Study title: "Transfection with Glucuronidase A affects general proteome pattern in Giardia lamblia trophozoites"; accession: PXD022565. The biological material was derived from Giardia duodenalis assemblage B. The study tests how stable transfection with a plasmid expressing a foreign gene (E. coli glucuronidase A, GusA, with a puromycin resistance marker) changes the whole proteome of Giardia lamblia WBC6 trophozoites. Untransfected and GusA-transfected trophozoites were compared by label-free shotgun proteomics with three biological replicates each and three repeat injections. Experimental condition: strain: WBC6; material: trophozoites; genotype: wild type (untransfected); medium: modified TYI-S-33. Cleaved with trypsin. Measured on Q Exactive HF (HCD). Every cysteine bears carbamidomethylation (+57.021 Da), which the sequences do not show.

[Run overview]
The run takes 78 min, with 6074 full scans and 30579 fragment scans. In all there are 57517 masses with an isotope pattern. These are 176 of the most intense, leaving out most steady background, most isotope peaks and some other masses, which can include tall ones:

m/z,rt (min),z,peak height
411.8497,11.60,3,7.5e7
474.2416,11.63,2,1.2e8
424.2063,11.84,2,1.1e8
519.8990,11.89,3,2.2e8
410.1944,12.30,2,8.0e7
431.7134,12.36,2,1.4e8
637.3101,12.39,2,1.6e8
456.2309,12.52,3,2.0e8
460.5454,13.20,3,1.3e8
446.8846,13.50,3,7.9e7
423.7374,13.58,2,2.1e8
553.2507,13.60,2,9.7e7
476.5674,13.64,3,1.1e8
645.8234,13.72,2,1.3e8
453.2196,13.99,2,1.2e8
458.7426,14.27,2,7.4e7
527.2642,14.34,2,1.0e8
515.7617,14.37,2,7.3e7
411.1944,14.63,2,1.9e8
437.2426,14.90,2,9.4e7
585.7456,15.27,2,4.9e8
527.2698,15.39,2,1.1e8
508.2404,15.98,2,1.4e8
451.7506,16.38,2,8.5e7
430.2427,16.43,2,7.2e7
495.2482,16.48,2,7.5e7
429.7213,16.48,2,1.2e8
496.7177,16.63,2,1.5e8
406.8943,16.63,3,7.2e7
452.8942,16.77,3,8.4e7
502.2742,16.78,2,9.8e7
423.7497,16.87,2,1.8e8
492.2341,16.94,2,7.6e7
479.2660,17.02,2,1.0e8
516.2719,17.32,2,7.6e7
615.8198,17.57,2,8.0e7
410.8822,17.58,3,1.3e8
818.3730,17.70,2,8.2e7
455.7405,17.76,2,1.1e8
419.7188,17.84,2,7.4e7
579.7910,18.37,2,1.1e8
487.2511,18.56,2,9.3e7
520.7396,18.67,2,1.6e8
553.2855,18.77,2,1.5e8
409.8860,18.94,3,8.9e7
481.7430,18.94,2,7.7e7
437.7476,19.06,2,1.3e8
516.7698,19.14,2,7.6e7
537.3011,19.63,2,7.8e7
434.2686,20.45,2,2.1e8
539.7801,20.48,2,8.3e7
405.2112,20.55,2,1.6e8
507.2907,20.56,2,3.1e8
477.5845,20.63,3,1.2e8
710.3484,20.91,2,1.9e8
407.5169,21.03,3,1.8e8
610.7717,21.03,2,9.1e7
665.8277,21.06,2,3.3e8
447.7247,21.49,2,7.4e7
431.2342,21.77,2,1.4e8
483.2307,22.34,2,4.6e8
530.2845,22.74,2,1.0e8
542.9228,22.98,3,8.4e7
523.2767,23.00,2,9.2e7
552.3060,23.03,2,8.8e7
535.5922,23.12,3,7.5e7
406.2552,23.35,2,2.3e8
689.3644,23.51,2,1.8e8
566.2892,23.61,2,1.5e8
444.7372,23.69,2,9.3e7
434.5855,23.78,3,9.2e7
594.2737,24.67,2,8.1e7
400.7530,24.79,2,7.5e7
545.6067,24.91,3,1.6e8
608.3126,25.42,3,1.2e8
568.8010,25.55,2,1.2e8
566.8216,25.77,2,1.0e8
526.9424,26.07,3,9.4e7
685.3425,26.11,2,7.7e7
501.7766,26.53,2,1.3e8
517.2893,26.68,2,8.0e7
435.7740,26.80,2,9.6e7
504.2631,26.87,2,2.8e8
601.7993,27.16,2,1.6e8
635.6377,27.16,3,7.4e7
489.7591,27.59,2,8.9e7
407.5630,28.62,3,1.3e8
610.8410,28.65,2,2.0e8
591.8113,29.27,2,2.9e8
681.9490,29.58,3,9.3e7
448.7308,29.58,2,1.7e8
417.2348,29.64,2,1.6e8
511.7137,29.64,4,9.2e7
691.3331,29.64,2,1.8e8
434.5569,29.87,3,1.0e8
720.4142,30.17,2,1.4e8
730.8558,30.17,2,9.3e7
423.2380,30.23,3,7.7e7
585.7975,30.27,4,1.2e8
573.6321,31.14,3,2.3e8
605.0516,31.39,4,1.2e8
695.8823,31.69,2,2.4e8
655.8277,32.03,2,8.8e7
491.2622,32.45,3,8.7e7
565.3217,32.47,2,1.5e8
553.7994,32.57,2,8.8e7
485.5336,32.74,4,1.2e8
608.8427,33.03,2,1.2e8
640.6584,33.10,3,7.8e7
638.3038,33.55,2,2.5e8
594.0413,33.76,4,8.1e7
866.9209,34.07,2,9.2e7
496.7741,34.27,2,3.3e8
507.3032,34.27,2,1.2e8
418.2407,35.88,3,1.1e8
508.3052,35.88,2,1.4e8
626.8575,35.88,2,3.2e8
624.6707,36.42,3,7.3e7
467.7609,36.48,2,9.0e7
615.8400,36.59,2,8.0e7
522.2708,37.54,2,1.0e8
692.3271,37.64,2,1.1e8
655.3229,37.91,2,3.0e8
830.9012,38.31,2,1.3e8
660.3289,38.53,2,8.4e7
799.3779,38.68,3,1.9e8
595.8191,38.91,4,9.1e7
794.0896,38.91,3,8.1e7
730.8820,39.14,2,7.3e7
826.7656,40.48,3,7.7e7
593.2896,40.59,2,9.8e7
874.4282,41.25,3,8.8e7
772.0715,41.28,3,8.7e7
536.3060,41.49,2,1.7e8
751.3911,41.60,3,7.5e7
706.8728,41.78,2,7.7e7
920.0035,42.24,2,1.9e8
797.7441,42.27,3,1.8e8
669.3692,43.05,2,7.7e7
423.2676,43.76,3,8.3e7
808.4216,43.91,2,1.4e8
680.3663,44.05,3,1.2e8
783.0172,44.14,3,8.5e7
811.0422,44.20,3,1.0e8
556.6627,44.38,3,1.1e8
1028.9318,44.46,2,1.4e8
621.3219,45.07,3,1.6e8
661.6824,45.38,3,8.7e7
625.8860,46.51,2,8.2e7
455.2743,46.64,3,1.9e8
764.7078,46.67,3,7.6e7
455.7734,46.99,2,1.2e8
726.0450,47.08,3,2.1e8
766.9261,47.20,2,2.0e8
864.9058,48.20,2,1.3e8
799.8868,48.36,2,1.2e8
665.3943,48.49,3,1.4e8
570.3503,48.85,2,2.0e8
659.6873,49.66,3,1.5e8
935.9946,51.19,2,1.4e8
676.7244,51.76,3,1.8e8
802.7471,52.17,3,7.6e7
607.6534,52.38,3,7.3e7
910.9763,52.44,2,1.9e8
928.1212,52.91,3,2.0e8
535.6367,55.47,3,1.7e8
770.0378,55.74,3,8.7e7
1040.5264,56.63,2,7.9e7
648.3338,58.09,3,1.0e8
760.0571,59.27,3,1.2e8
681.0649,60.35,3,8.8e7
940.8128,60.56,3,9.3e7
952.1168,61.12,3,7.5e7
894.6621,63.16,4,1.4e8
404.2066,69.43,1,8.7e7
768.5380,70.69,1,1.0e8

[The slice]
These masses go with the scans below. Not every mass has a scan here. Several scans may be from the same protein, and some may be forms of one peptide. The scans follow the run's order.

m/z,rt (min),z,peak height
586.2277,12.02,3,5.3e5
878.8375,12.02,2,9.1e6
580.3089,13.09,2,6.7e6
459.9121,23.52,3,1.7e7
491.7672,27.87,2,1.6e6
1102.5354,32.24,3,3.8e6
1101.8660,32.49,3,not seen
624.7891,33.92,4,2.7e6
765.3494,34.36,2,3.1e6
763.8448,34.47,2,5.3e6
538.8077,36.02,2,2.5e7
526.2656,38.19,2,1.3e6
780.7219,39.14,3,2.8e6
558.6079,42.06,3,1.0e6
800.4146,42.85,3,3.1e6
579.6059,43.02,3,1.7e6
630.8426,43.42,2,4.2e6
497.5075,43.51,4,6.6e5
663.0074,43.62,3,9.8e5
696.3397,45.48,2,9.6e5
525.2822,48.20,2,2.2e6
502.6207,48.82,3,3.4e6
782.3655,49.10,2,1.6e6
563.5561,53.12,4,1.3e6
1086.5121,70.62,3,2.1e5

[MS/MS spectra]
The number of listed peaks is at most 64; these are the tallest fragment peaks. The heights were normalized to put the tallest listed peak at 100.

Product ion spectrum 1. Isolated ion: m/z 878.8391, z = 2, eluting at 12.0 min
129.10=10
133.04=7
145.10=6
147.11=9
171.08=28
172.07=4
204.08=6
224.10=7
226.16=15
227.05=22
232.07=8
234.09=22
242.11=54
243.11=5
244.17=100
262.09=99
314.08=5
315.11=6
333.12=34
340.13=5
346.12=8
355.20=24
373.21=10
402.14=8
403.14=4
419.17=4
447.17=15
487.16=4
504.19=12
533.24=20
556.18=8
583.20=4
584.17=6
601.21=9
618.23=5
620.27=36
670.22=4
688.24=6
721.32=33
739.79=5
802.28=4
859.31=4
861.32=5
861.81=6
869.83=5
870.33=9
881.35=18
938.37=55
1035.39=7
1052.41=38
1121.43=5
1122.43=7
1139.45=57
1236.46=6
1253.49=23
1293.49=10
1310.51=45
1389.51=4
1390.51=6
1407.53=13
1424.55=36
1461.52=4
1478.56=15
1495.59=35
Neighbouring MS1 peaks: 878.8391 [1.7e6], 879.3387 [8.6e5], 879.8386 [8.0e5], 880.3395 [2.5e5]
Peak identities:
244.17,y2
262.09,b2
1139.45,y10
938.37,y8
1310.51,y12
1052.41,y9
1424.55,y13
620.27,y5
1495.59,y14
333.12,b3
721.32,y6
355.20,y3-H2O
1253.49,y11
234.09,a2
533.24,y4
881.35,y7
447.17,b4
226.16,y2-H2O
1478.56,y14-NH3
1407.53,y13-NH3
504.19,b5
129.10,y1-H2O
1293.49,y12-NH3
373.21,y3
147.11,y1
870.33,precursor-NH3^2
601.21,b6-NH3
346.12,internal CAN
232.07,internal CA
1122.43,y10-NH3
133.04,immonium C(cam)
1035.39,y9-NH3
1236.46,y11-NH3
315.11,b3-H2O
204.08,internal CA-CO
688.24,b7-NH3
869.83,precursor-H2O^2
1121.43,y10-H2O
618.23,b6
739.79,y14-NH3^2
802.28,b8-NH3
403.14,internal CANG
487.16,b5-NH3
859.31,b9-NH3
419.17,a4
Suggested sequence: TCANGNSNGCTSCEPK
Posterior probability: 99%

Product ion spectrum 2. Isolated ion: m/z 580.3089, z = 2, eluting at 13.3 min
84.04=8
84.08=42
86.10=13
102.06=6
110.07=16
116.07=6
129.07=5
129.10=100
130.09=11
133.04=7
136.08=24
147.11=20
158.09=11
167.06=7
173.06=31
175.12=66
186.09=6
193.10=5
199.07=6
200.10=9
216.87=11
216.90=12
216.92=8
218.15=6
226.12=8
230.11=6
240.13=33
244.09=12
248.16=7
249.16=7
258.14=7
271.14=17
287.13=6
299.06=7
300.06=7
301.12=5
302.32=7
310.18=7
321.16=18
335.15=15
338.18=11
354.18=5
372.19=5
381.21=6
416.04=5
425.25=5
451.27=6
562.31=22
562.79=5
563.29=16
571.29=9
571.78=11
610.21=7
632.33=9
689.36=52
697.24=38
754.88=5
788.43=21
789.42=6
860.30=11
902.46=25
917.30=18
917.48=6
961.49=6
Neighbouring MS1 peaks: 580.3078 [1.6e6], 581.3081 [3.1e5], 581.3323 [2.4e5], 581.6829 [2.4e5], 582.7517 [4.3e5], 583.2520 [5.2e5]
Peak identities:
175.12,y1
689.36,y7
84.08,immonium K-NH3
240.13,b2-H2O
902.46,y9
788.43,y8
271.14,internal NVG
86.10,immonium L/I
244.09,internal GGE
158.09,y1-NH3
571.78,precursor-NH3^2
632.33,y6
571.29,precursor-H2O^2
84.04,immonium E-H2O
258.14,b2
102.06,a1
354.18,b3-H2O
372.19,b3
Suggested sequence: EKNVGGESAIR
Posterior probability: 99%

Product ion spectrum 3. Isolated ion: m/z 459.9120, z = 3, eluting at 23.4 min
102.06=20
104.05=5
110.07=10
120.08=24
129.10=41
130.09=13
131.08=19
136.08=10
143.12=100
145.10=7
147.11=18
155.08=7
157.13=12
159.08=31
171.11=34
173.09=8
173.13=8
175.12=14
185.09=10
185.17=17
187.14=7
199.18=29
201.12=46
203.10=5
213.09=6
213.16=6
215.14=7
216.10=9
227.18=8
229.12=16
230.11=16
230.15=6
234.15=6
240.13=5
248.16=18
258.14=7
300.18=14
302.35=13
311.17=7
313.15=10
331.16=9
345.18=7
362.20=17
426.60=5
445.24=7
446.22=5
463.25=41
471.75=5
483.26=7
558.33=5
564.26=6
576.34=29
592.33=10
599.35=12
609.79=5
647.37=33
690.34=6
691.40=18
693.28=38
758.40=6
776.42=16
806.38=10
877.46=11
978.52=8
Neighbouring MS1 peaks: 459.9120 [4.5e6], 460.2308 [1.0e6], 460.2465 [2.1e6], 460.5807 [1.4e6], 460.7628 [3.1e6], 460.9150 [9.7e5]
Peak identities:
143.12,a2
463.25,y4
129.10,y1-H2O
171.11,b2
647.37,y6
159.08,internal SA
576.34,y5
102.06,immonium E
131.08,internal SA-CO
147.11,y1
248.16,y2
362.20,y3
230.11,internal SAA
776.42,y7
130.09,y1-NH3
877.46,y8
185.09,internal TT-H2O
216.10,internal TN
331.16,internal SAAT
978.52,y9
173.09,y3-NH3^2
445.24,y4-H2O
483.26,b6-H2O
215.14,internal LT
187.14,internal LT-CO
258.14,b3
311.17,b4-H2O
345.18,y3-NH3
758.40,y7-H2O
230.15,a3
240.13,b3-H2O
203.10,internal TT
558.33,y5-H2O
446.22,y4-NH3
Suggested sequence: AVSAATTEALTNTK
Posterior probability: 65%
Not ruled out: TVGAATTEALTNTK - 25%
Source protein: Beta-giardin (QR46_3382, A0A132NR71), if the peptide is right

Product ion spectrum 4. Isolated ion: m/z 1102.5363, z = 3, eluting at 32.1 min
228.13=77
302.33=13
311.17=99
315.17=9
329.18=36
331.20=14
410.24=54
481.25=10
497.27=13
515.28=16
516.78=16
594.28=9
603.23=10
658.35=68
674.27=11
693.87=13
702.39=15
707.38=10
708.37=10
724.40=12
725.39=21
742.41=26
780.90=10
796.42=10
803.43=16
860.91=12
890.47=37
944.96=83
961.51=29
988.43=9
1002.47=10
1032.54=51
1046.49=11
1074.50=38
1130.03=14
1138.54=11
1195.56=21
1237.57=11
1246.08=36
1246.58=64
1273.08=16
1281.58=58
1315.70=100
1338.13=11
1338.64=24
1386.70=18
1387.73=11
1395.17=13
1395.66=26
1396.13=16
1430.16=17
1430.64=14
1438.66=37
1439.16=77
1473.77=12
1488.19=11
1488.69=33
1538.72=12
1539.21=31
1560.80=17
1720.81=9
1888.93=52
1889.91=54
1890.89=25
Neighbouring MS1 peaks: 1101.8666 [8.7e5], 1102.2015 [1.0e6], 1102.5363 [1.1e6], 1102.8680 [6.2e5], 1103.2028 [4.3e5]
Peak identities:
1315.70,y13
311.17,b3-H2O
944.96,y19^2
1439.16,y29^2+i
228.13,b2
658.35,y13^2
1246.58,y25^2+i
1281.58,y26^2
410.24,b4-H2O
1888.93,y19
1032.54,y10
1074.50,y22^2
890.47,y8
1438.66,y29^2
329.18,b3
1246.08,y25^2
1488.69,y30^2+i
1539.21,y31^2+i
961.51,y9
742.41,b7
1395.66,y28^2+i
1338.64,y27^2+i
725.39,b7-NH3
1195.56,y24^2
1430.16,y29-NH3^2
1560.80,y16
516.78,y10^2
1273.08,y26-NH3^2
515.28,b5
803.43,y7
702.39,y6
1130.03,y23-NH3^2
331.20,y3
497.27,b5-H2O
1395.17,y28^2
693.87,y14^2
860.91,y17^2
1538.72,y31^2
1473.77,y15
724.40,b7-H2O
1338.13,y27^2
1488.19,y30^2
1237.57,y25-NH3^2
1138.54,y23^2
1002.47,y20^2
796.42,b8-NH3
481.25,y9^2
780.90,y16^2
315.17,internal SNL
1720.81,y17
Suggested sequence: NLTVSNLATNQGSDPACSSAPSVAASTTNRPSK picked at isotope +2
Posterior probability: 99%

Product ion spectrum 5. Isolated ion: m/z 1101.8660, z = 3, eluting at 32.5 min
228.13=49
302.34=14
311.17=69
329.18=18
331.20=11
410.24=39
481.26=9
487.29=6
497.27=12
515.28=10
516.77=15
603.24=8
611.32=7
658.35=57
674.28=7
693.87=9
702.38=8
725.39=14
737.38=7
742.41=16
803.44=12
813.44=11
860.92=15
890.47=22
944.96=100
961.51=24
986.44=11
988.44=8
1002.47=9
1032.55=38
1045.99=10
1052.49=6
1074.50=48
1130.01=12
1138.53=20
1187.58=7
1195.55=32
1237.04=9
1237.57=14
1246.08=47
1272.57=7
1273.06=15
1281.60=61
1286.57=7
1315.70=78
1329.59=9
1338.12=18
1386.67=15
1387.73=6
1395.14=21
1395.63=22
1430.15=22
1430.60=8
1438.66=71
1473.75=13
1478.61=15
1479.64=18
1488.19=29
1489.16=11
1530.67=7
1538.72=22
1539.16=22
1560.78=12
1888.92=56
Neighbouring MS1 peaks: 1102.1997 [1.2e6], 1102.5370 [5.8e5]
Peak identities:
944.96,y19^2
1315.70,y13
1438.66,y29^2
311.17,b3-H2O
1281.60,y26^2
658.35,y13^2
1888.92,y19
228.13,b2
1074.50,y22^2
1246.08,y25^2
410.24,b4-H2O
1032.55,y10
1195.55,y24^2
1488.19,y30^2
961.51,y9
1430.15,y29-NH3^2
890.47,y8
1538.72,y31^2
1395.14,y28^2
1138.53,y23^2
1338.12,y27^2
329.18,b3
742.41,b7
860.92,y17^2
516.77,y10^2
1273.06,y26-NH3^2
1237.57,y25-NH3^2
725.39,b7-NH3
1473.75,y15
497.27,b5-H2O
803.44,y7
1560.78,y16
1130.01,y23-NH3^2
813.44,b8
331.20,y3
1045.99,y21^2
515.28,b5
1002.47,y20^2
481.26,y9^2
693.87,y14^2
702.38,y6
1272.57,y26-H2O^2
737.38,y15^2
611.32,b6-H2O
487.29,y4
Suggested sequence: NLTVSNLATNQGSDPACSSAPSVAASTTNRPSK
Posterior probability: 99%

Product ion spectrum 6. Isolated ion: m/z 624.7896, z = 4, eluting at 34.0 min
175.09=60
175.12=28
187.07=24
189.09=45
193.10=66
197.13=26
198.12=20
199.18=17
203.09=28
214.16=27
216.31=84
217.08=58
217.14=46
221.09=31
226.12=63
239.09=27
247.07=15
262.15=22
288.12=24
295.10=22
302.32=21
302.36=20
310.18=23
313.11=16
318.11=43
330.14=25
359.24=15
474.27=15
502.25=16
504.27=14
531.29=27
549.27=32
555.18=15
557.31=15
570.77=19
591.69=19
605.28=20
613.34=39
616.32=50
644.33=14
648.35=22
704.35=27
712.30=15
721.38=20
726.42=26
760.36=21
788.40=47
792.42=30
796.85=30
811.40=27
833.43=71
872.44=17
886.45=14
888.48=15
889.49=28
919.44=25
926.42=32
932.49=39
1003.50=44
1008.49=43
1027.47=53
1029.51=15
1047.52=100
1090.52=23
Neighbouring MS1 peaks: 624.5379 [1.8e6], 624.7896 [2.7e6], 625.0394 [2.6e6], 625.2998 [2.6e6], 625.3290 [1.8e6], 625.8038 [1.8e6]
Peak identities:
833.43,y6
217.08,b2
1027.47,y16^2
189.09,a2
796.85,y12^2
310.18,y2
1090.52,y8
760.36,y18^3
Suggested sequence: TDPQYGLKPMNCPCHCLLYK picked at isotope +1
Posterior probability: 70%
Source protein: threonine--tRNA ligase (QR46_2508, A0A132NTT6), if the peptide is right

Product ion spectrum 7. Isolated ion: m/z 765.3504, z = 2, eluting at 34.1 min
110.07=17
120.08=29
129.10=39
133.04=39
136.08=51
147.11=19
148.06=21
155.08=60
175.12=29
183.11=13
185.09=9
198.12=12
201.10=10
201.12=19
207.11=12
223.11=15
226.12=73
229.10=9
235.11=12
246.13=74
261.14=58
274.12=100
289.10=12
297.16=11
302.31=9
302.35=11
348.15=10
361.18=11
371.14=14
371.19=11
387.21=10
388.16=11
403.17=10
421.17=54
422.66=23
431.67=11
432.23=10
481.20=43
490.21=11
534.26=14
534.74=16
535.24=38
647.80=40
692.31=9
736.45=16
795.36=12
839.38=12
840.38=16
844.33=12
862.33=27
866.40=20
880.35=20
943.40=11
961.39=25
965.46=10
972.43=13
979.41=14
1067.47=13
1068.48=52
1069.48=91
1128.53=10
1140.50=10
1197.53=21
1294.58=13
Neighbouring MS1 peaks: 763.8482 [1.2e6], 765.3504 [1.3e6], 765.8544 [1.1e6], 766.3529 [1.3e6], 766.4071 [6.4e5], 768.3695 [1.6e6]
Peak identities:
1069.48,y9+2i
1068.48,y9+i
136.08,immonium Y
175.12,y1
120.08,immonium F
840.38,y7+i
1067.47,y9
207.11,a2
235.11,b2
839.38,y7
692.31,y6
Suggested sequence: YAPGAPMFMNNGTR picked at isotope +3
Posterior probability: 70%
Source protein: threonine--tRNA ligase (QR46_2508, A0A132NTT6), if the peptide is right

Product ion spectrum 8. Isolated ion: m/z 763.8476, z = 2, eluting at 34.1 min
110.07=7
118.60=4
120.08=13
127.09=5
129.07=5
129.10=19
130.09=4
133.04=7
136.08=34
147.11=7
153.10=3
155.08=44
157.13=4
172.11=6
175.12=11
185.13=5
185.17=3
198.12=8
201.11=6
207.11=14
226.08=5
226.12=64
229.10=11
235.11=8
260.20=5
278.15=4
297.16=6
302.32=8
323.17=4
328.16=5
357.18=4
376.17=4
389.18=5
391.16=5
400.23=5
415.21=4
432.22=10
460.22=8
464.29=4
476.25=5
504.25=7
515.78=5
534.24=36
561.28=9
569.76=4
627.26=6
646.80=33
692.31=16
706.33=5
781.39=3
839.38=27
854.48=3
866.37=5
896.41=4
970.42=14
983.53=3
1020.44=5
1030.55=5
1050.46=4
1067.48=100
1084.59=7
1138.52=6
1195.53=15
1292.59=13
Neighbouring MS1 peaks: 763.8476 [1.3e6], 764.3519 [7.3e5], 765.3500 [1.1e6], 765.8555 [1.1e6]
Peak identities:
1067.48,y9
226.12,internal APG
155.08,internal PG
534.24,y9^2
136.08,immonium Y
646.80,y12^2
839.38,y7
692.31,y6
1195.53,y11
207.11,a2
970.42,y8
120.08,immonium F
1292.59,y12
175.12,y1
229.10,internal PM
432.22,a5
561.28,y5
460.22,b5
235.11,b2
297.16,internal APGA
201.11,internal PM-CO
1138.52,y10
129.07,internal GA
389.18,b4
127.09,internal PG-CO
323.17,internal PGAP
1050.46,y9-NH3
569.76,y10^2
Suggested sequence: YAPGAPMFMNNGTR
Posterior probability: 99%
Source protein: threonine--tRNA ligase (QR46_2508, A0A132NTT6)

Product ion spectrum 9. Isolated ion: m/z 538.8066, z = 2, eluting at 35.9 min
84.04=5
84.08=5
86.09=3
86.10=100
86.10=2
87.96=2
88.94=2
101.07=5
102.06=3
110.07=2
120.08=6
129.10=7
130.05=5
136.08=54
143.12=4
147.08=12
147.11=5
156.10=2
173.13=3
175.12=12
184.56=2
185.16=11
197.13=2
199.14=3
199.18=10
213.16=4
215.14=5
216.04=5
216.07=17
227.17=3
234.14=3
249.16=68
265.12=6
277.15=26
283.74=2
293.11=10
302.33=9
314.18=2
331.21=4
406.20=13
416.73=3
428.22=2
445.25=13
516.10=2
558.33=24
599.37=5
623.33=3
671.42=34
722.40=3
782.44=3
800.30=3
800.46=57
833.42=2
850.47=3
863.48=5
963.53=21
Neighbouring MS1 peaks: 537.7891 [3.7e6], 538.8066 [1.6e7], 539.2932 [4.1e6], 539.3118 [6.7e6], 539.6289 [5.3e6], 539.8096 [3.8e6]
Peak identities:
86.10,immonium L/I
249.16,a2
800.46,y7
136.08,immonium Y
671.42,y6
277.15,b2
558.33,y5
963.53,y8
445.25,y4
406.20,b3
175.12,y1
293.11,internal YE
199.18,internal IL-CO
265.12,internal YE-CO
84.04,immonium E-H2O
331.21,y3
227.17,internal IL
102.06,immonium E
428.22,y4-NH3
314.18,y3-NH3
Suggested sequence: IYEILNGVR
Posterior probability: 99%

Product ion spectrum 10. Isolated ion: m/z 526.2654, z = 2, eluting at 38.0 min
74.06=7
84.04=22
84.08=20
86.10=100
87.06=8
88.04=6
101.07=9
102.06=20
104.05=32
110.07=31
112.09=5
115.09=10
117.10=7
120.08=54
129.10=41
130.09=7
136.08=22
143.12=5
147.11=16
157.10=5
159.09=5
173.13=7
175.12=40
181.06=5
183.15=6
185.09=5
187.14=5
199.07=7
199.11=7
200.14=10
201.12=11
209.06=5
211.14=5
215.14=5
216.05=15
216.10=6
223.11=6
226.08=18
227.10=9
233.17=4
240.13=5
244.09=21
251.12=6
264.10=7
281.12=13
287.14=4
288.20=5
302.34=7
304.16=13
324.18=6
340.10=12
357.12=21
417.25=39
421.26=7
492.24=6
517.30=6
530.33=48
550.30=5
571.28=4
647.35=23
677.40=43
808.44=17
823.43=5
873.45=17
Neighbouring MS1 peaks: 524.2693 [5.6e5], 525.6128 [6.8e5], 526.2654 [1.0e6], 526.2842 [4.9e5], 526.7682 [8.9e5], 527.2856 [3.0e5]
Peak identities:
86.10,immonium L/I
120.08,immonium F
530.33,y4
677.40,y5
175.12,y1
417.25,y3
104.05,immonium M
84.04,immonium E-H2O
244.09,b2
357.12,b3-H2O
102.06,a1
226.08,b2-H2O
808.44,y6
304.16,y2
87.06,immonium N
216.10,a2
112.09,immonium R-NH3
287.14,y2-NH3
Suggested sequence: ENMFLLER
Posterior probability: 99%
Source protein: threonine--tRNA ligase (QR46_2508, A0A132NTT6)
Further peaks fit a co-eluting peptide: LPSEKFPEPEVFR, 3+, precursor 525.61. Ions: b2 211.14, y3 421.26, y4 550.30, y5 647.35, y7 873.45

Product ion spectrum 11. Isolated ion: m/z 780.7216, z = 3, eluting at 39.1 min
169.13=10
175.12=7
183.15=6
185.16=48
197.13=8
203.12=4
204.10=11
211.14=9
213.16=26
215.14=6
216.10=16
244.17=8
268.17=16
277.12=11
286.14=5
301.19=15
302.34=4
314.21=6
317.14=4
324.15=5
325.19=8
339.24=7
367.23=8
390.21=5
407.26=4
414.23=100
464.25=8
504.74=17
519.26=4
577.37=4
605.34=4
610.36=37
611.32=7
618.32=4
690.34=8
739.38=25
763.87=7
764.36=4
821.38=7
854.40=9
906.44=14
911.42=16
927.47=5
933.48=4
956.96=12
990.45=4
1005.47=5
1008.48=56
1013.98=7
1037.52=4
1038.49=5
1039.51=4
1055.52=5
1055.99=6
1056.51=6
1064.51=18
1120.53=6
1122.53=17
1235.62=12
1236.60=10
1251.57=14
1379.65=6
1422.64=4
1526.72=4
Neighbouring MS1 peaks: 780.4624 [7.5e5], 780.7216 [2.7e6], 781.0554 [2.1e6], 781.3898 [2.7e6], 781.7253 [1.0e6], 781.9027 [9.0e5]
Peak identities:
1008.48,y10
185.16,a2
213.16,b2
739.38,y7
1064.51,y20^2
504.74,y10^2
1122.53,y11
216.10,internal TN
911.42,y9
301.19,y3
1251.57,y12
906.44,y17^2
956.96,y18^2
854.40,y8
464.25,y4
244.17,y2
197.13,internal LT-H2O
690.34,y13^2
763.87,y14^2
611.32,y5
821.38,y15^2
1013.98,y19^2
314.21,b3
215.14,internal LT
1055.99,y20-NH3^2
1379.65,y13
1005.47,y19-NH3^2
286.14,internal GLD
1526.72,y14
317.14,internal TNT
990.45,y10-H2O
Suggested sequence: VLTNTGLDFKENPGDGAFYGPK
Posterior probability: 99%
Source protein: threonine--tRNA ligase (QR46_2508, A0A132NTT6)

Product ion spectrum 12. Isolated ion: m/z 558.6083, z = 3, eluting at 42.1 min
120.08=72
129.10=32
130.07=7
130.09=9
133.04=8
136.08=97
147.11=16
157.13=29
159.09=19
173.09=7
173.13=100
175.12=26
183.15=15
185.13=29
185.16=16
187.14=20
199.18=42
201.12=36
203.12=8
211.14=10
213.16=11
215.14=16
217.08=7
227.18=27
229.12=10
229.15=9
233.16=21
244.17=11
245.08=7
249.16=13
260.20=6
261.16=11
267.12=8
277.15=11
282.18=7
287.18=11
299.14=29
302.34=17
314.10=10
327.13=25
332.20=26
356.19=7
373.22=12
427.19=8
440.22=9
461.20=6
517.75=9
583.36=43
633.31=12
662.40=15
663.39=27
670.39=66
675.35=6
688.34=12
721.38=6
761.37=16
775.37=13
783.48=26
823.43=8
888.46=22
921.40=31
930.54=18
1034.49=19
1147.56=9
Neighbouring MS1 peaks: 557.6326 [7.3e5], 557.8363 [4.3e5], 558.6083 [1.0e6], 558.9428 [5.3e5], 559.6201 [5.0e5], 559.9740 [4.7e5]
Peak identities:
173.13,a2
136.08,immonium Y
120.08,immonium F
201.12,b2
921.40,y7
175.12,y1
1034.49,y8
761.37,y6
633.31,y5
517.75,y8^2
440.22,internal IYY
1147.56,y9
133.04,immonium C(cam)
461.20,y7^2
Suggested sequence: SIYYLLCQSSFHR
Posterior probability: 99%

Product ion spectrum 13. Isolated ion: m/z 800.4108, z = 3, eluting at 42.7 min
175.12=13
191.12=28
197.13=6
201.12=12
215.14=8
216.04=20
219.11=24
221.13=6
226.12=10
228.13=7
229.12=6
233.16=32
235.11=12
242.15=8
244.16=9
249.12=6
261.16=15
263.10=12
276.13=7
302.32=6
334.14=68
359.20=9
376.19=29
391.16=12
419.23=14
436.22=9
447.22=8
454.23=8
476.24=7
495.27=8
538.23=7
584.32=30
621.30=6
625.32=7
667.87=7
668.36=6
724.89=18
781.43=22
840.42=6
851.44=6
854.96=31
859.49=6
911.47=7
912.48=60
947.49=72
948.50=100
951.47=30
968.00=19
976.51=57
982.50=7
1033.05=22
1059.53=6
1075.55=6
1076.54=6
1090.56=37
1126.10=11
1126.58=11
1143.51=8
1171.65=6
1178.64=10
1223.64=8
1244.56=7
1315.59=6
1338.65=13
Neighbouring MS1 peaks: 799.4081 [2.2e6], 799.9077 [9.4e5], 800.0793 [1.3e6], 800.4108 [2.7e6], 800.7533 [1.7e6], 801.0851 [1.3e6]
Peak identities:
947.49,b17-H2O^2
334.14,b3
912.48,y16^2
976.51,y17^2
1090.56,y19^2
233.16,internal FI-CO
854.96,y15^2
584.32,y5
376.19,internal DFI
191.12,a2
219.11,b2
781.43,y14^2
1033.05,y18^2
968.00,y17-NH3^2
724.89,y13^2
261.16,internal FI
419.23,a4
175.12,y1
201.12,internal DL-CO
263.10,internal DF
235.11,internal DF-CO
391.16,internal QDF
1126.10,y20^2
1178.64,y11
226.12,internal QP
359.20,y3
242.15,internal LQ
447.22,b4
228.13,internal IN
911.47,y8
982.50,y9
667.87,y12^2
197.13,internal PV
229.12,internal DL
840.42,y7
Suggested sequence: FADLQDFINRPVAAQQPQPSR picked at isotope +1
Posterior probability: 99%

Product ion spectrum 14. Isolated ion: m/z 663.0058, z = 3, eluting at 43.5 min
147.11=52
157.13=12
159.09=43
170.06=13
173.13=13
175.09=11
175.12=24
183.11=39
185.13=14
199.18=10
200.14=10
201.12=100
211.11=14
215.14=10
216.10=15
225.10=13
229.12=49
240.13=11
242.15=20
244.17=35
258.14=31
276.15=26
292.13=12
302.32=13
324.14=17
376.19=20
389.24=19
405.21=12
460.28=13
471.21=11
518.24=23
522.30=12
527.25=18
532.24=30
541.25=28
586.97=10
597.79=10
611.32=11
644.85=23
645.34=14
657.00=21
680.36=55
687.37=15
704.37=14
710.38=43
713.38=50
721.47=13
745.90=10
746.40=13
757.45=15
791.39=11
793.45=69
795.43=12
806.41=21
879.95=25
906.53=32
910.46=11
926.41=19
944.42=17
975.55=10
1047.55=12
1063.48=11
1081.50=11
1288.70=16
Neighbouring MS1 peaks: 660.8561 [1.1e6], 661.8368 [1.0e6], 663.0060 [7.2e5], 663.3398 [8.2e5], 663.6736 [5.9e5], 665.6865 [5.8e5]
Peak identities:
201.12,a2
793.45,y7
680.36,y6
147.11,y1
713.38,y13^2
229.12,b2
159.09,immonium W
906.53,y8
258.14,y2-H2O
532.24,b9-H2O^2
541.25,b9^2
276.15,y2
879.95,y15^2
644.85,y12^2
806.41,y14^2
657.00,precursor-H2O^3
376.19,b3
389.24,y3
926.41,b8-H2O
324.14,internal WH
944.42,b8
1288.70,y12
704.37,y13-H2O^2
185.13,internal AL
211.11,b2-H2O
225.10,internal HS
460.28,y4
157.13,internal AL-CO
292.13,internal GYA
522.30,y9^2
405.21,internal LGYA
471.21,internal FWH
1063.48,b9-H2O
586.97,y15^3
597.79,b10^2
Suggested sequence: EVFWHSSAHLLGYALEK
Posterior probability: 99%
Source protein: threonine--tRNA ligase (QR46_2508, A0A132NTT6)

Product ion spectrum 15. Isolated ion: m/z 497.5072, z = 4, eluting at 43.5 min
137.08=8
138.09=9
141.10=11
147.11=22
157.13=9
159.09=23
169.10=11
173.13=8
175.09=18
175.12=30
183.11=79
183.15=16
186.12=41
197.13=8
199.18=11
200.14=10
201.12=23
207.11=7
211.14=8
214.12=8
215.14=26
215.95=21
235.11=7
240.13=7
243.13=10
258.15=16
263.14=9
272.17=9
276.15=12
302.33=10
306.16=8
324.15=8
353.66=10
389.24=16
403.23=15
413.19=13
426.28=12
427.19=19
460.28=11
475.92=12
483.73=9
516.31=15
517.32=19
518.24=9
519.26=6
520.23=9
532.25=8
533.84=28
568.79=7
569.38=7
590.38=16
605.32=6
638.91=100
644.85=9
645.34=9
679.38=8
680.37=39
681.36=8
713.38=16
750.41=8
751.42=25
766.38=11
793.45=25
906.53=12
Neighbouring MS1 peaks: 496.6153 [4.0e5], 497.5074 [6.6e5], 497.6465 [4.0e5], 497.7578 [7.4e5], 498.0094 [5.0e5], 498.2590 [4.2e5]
The same neutral mass as scan 14, at another charge and at about the same time. The peaks in common include scan 14's y2, y3, y4, y6, y7, y8, y12^2 and y13^2.
Peak identities:
680.37,y6
793.45,y7
159.09,immonium W
201.12,a2
147.11,y1
713.38,y13^2
258.15,y2-H2O
389.24,y3
475.92,y13^3
906.53,y8
276.15,y2
460.28,y4
644.85,y12^2
532.25,b9-H2O^2
Suggested sequence: EVFWHSSAHLLGYALEK
Posterior probability: 99%
Source protein: threonine--tRNA ligase (QR46_2508, A0A132NTT6)
Further peaks fit a co-eluting peptide: ELAYLIDR, 2+, precursor 496.77. Ions: y1 175.12, b2 243.13, y3 403.23, y4 516.31, y5 679.38, y6 750.41

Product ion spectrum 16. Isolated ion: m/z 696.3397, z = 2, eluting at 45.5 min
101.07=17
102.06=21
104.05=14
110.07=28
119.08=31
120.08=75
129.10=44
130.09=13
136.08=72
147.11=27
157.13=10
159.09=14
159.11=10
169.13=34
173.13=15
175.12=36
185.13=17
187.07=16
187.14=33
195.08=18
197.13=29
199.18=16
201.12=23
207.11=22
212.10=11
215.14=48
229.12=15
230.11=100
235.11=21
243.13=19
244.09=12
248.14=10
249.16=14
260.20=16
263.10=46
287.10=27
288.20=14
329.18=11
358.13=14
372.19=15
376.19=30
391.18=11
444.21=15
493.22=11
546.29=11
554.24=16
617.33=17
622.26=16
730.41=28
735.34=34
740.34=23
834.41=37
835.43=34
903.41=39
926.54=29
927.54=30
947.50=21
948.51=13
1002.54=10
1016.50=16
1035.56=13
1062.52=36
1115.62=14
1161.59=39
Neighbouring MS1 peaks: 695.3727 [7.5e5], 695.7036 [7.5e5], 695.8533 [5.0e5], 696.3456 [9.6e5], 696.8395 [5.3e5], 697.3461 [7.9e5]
Peak identities:
120.08,immonium F
136.08,immonium Y
263.10,b2
129.10,y1-H2O
903.41,y7
376.19,b3
147.11,y1
740.34,y6
235.11,a2
102.06,immonium E
1016.50,y8
554.24,y4
130.09,y1-NH3
391.18,y3
Suggested sequence: FDLLYSVYDEK
Posterior probability: 99%
Source protein: threonine--tRNA ligase (QR46_2508, A0A132NTT6)

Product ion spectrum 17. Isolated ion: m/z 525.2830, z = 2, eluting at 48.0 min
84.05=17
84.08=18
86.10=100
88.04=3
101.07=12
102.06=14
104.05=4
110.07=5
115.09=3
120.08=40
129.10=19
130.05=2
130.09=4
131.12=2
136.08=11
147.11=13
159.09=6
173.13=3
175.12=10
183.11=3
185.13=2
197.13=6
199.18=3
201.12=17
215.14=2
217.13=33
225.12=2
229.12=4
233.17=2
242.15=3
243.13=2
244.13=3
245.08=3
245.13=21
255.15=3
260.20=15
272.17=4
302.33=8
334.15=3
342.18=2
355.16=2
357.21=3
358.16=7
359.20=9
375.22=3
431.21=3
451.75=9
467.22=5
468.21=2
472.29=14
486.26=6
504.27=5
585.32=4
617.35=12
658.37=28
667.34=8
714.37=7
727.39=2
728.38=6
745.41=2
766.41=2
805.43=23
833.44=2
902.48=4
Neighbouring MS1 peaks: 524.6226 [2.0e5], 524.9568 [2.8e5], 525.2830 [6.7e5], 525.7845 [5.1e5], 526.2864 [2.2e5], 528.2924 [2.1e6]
Peak identities:
86.10,immonium L/I
120.08,immonium F
217.13,a2
658.37,y5
805.43,y6
245.13,b2
201.12,internal IS
472.29,y4
175.12,y1
359.20,y3
451.75,y7^2
159.09,immonium W
902.48,y7
272.17,y2
431.21,internal PFW
173.13,internal IS-CO
334.15,internal FW
183.11,internal IS-H2O
255.15,y2-NH3
342.18,y3-NH3
Suggested sequence: FPFWISPR
Posterior probability: 99%
Source protein: threonine--tRNA ligase (QR46_2508, A0A132NTT6)

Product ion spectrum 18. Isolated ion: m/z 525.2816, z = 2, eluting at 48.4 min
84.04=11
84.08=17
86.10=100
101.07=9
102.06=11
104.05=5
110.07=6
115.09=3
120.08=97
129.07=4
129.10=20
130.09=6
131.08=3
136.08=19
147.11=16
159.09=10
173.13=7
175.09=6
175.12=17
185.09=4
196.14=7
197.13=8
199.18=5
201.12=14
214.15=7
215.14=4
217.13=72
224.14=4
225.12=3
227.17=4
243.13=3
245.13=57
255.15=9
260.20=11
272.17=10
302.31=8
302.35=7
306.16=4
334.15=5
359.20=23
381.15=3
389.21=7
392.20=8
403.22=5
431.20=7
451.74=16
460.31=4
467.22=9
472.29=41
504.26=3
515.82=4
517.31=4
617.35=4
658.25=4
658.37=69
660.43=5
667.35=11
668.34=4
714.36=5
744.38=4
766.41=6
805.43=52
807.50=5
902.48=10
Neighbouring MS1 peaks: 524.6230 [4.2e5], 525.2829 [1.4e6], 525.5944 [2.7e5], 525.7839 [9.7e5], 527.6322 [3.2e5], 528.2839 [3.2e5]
The same precursor as scan 17 and at about the same time. Shared peaks include scan 17's y1, y2, y3, y4, y5, y6, y7 and y7^2.
Peak identities:
86.10,immonium L/I
120.08,immonium F
217.13,a2
658.37,y5
245.13,b2
805.43,y6
472.29,y4
359.20,y3
175.12,y1
451.74,y7^2
201.12,internal IS
902.48,y7
159.09,immonium W
272.17,y2
255.15,y2-NH3
392.20,b3
173.13,internal IS-CO
431.20,internal PFW
403.22,y6^2
334.15,internal FW
185.09,internal SP
306.16,internal FW-CO
Suggested sequence: FPFWISPR
Posterior probability: 99%
Source protein: threonine--tRNA ligase (QR46_2508, A0A132NTT6)

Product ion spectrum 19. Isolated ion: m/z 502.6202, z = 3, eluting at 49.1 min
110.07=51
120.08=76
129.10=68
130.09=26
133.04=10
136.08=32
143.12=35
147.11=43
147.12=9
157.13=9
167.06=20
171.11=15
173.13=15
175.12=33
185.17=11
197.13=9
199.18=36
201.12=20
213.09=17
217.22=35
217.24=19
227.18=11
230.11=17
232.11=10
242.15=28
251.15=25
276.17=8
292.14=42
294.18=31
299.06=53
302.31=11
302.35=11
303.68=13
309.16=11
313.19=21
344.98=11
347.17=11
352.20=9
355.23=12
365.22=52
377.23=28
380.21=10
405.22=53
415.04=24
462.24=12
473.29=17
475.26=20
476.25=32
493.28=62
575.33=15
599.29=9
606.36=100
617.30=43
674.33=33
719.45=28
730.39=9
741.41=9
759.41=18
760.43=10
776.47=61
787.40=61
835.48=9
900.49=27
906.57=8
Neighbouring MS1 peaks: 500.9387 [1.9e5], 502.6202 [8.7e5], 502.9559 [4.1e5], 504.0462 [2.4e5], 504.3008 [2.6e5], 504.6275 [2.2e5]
Peak identities:
606.36,y5
120.08,immonium F
129.10,y1-H2O
493.28,y4
776.47,y7
787.40,b8
405.22,b4
365.22,y3
110.07,immonium H
617.30,b6
147.11,y1
292.14,b3
199.18,internal LI-CO
143.12,internal LG-CO
476.25,y4-NH3
294.18,y2
377.23,a4
719.45,y6
242.15,internal IQ
900.49,b9
130.09,y1-NH3
251.15,internal HI
313.19,internal IQA
475.26,y4-H2O
759.41,a8
213.09,internal PD
171.11,internal LG
303.68,y5^2
355.23,internal LIQ
347.17,internal QAF
309.16,b6^2
227.18,internal LI
730.39,b7
599.29,b6-H2O
276.17,y2-H2O
Suggested sequence: GPHIPDLGLIQAFK
Posterior probability: 99%
Source protein: threonine--tRNA ligase (QR46_2508, A0A132NTT6)

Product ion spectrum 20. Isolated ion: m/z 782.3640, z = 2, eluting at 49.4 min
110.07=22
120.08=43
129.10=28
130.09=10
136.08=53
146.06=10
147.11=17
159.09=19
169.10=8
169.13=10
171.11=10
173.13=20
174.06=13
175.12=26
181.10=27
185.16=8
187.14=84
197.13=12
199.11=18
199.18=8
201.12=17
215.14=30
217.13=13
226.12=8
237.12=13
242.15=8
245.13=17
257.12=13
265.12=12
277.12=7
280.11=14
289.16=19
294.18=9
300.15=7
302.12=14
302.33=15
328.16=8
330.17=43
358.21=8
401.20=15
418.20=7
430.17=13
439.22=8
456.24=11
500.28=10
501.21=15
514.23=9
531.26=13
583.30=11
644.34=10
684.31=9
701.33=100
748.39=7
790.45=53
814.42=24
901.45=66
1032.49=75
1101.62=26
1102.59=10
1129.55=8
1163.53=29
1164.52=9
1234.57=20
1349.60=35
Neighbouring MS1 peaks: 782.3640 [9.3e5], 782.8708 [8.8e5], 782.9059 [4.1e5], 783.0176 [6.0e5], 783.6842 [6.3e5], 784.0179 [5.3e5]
Peak identities:
701.33,y5
187.14,a2
1032.49,y8
901.45,y7
330.17,b3
1349.60,y11
215.14,b2
1163.53,y9
175.12,y1
814.42,y6
1234.57,y10
173.13,internal SL-CO
289.16,y2
159.09,immonium W
201.12,internal SL
401.20,b4
430.17,internal WEN
197.13,b2-H2O
684.31,y5-NH3
514.23,b5-H2O
418.20,y3
300.15,internal LDA
Suggested sequence: TLDAMMSLPWENR
Posterior probability: 90%

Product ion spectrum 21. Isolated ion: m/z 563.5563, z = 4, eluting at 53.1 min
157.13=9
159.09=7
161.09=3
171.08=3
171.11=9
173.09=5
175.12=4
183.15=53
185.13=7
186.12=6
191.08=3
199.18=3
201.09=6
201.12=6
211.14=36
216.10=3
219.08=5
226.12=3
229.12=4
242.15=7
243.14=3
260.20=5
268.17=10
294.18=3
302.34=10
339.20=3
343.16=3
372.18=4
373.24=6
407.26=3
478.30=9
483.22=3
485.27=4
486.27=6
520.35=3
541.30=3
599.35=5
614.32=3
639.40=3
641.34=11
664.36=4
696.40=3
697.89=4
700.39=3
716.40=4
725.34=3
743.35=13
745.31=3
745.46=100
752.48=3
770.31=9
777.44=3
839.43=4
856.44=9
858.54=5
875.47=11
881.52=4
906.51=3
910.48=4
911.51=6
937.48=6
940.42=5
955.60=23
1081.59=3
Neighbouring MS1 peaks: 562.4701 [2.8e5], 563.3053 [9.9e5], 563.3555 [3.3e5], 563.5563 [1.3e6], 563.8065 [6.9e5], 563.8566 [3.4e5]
Peak identities:
743.35,b6
641.34,y11^2
856.44,b7
260.20,y2
839.43,b7-NH3
697.89,y12^2
372.18,b3
485.27,b4
881.52,y7
541.30,y9^2
725.34,b6-H2O
1081.59,y9
614.32,b5
226.12,b2-H2O
639.40,y5
243.14,b4^2
752.48,y6
Suggested sequence: DKQIEELLAEAEELKNHIK picked at isotope +1
Posterior probability: 99%

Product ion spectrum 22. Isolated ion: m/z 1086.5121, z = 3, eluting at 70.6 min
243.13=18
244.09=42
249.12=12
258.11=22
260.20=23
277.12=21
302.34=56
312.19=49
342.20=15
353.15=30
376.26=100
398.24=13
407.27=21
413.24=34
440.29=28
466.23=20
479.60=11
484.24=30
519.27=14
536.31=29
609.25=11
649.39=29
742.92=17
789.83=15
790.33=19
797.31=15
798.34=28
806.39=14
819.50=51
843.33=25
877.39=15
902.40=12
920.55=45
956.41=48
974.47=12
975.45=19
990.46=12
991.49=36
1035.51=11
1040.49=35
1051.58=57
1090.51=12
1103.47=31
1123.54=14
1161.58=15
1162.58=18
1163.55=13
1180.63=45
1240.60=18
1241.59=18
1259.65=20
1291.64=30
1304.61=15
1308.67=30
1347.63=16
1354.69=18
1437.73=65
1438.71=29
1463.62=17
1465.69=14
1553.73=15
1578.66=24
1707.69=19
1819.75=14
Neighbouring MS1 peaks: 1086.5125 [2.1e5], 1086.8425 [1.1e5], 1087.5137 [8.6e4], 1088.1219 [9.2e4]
Peak identities:
1437.73,y12
1051.58,y9
819.50,y7
956.41,b8
1180.63,y10
920.55,y8
413.24,internal GLIE
1103.47,b9
1291.64,y11-NH3
1308.67,y11
536.31,y4
649.39,y5
843.33,b7
1578.66,b13
260.20,y2
277.12,b2
407.27,y3
790.33,b13^2+i
1463.62,b12
789.83,b13^2
519.27,y4-NH3
249.12,a2
Suggested sequence: FEQDDAHIFCTVDQIEQEMTGLIEFIK picked at isotope +1
Posterior probability: 95%
Source protein: threonine--tRNA ligase (QR46_2508, A0A132NTT6)

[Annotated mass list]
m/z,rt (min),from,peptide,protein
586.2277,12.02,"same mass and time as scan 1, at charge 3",TCANGNSNGCTSCEPK,-
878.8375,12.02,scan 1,TCANGNSNGCTSCEPK,-
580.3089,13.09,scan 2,EKNVGGESAIR,-
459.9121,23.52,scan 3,AVSAATTEALTNTK (uncertain),"Beta-giardin (A0A132NR71), if the peptide is right"
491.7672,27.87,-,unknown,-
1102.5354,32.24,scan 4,NLTVSNLATNQGSDPACSSAPSVAASTTNRPSK picked at isotope +2,-
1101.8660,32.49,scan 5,NLTVSNLATNQGSDPACSSAPSVAASTTNRPSK,-
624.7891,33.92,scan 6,TDPQYGLKPMNCPCHCLLYK picked at isotope +1 (uncertain),"threonine--tRNA ligase (A0A132NTT6), if the peptide is right"
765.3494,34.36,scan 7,YAPGAPMFMNNGTR picked at isotope +3 (uncertain),"threonine--tRNA ligase (A0A132NTT6), if the peptide is right"
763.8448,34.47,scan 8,YAPGAPMFMNNGTR,threonine--tRNA ligase (A0A132NTT6)
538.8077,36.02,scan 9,IYEILNGVR,-
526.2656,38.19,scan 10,ENMFLLER,threonine--tRNA ligase (A0A132NTT6)
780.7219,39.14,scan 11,VLTNTGLDFKENPGDGAFYGPK,threonine--tRNA ligase (A0A132NTT6)
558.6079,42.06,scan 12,SIYYLLCQSSFHR,-
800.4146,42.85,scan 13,FADLQDFINRPVAAQQPQPSR picked at isotope +1,-
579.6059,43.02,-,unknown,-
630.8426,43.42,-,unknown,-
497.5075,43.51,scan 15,EVFWHSSAHLLGYALEK,threonine--tRNA ligase (A0A132NTT6)
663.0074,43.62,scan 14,EVFWHSSAHLLGYALEK,threonine--tRNA ligase (A0A132NTT6)
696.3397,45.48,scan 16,FDLLYSVYDEK,threonine--tRNA ligase (A0A132NTT6)
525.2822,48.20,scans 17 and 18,FPFWISPR,threonine--tRNA ligase (A0A132NTT6)
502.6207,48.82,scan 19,GPHIPDLGLIQAFK,threonine--tRNA ligase (A0A132NTT6)
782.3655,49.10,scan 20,TLDAMMSLPWENR,-
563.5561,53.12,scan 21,DKQIEELLAEAEELKNHIK picked at isotope +1,-
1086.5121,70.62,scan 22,FEQDDAHIFCTVDQIEQEMTGLIEFIK picked at isotope +1,threonine--tRNA ligase (A0A132NTT6)

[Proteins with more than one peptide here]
- Scans 8, 10, 11, 14, 15, 16, 17, 18, 19 and 22: 8 peptides of threonine--tRNA ligase (QR46_2508, A0A132NTT6). These scans cover residues 98-114, 221-234, 296-309, 352-359, 419-445, 483-504, 534-544 and 579-586 of its 695 residues. Scans 6 and 7 may belong here too.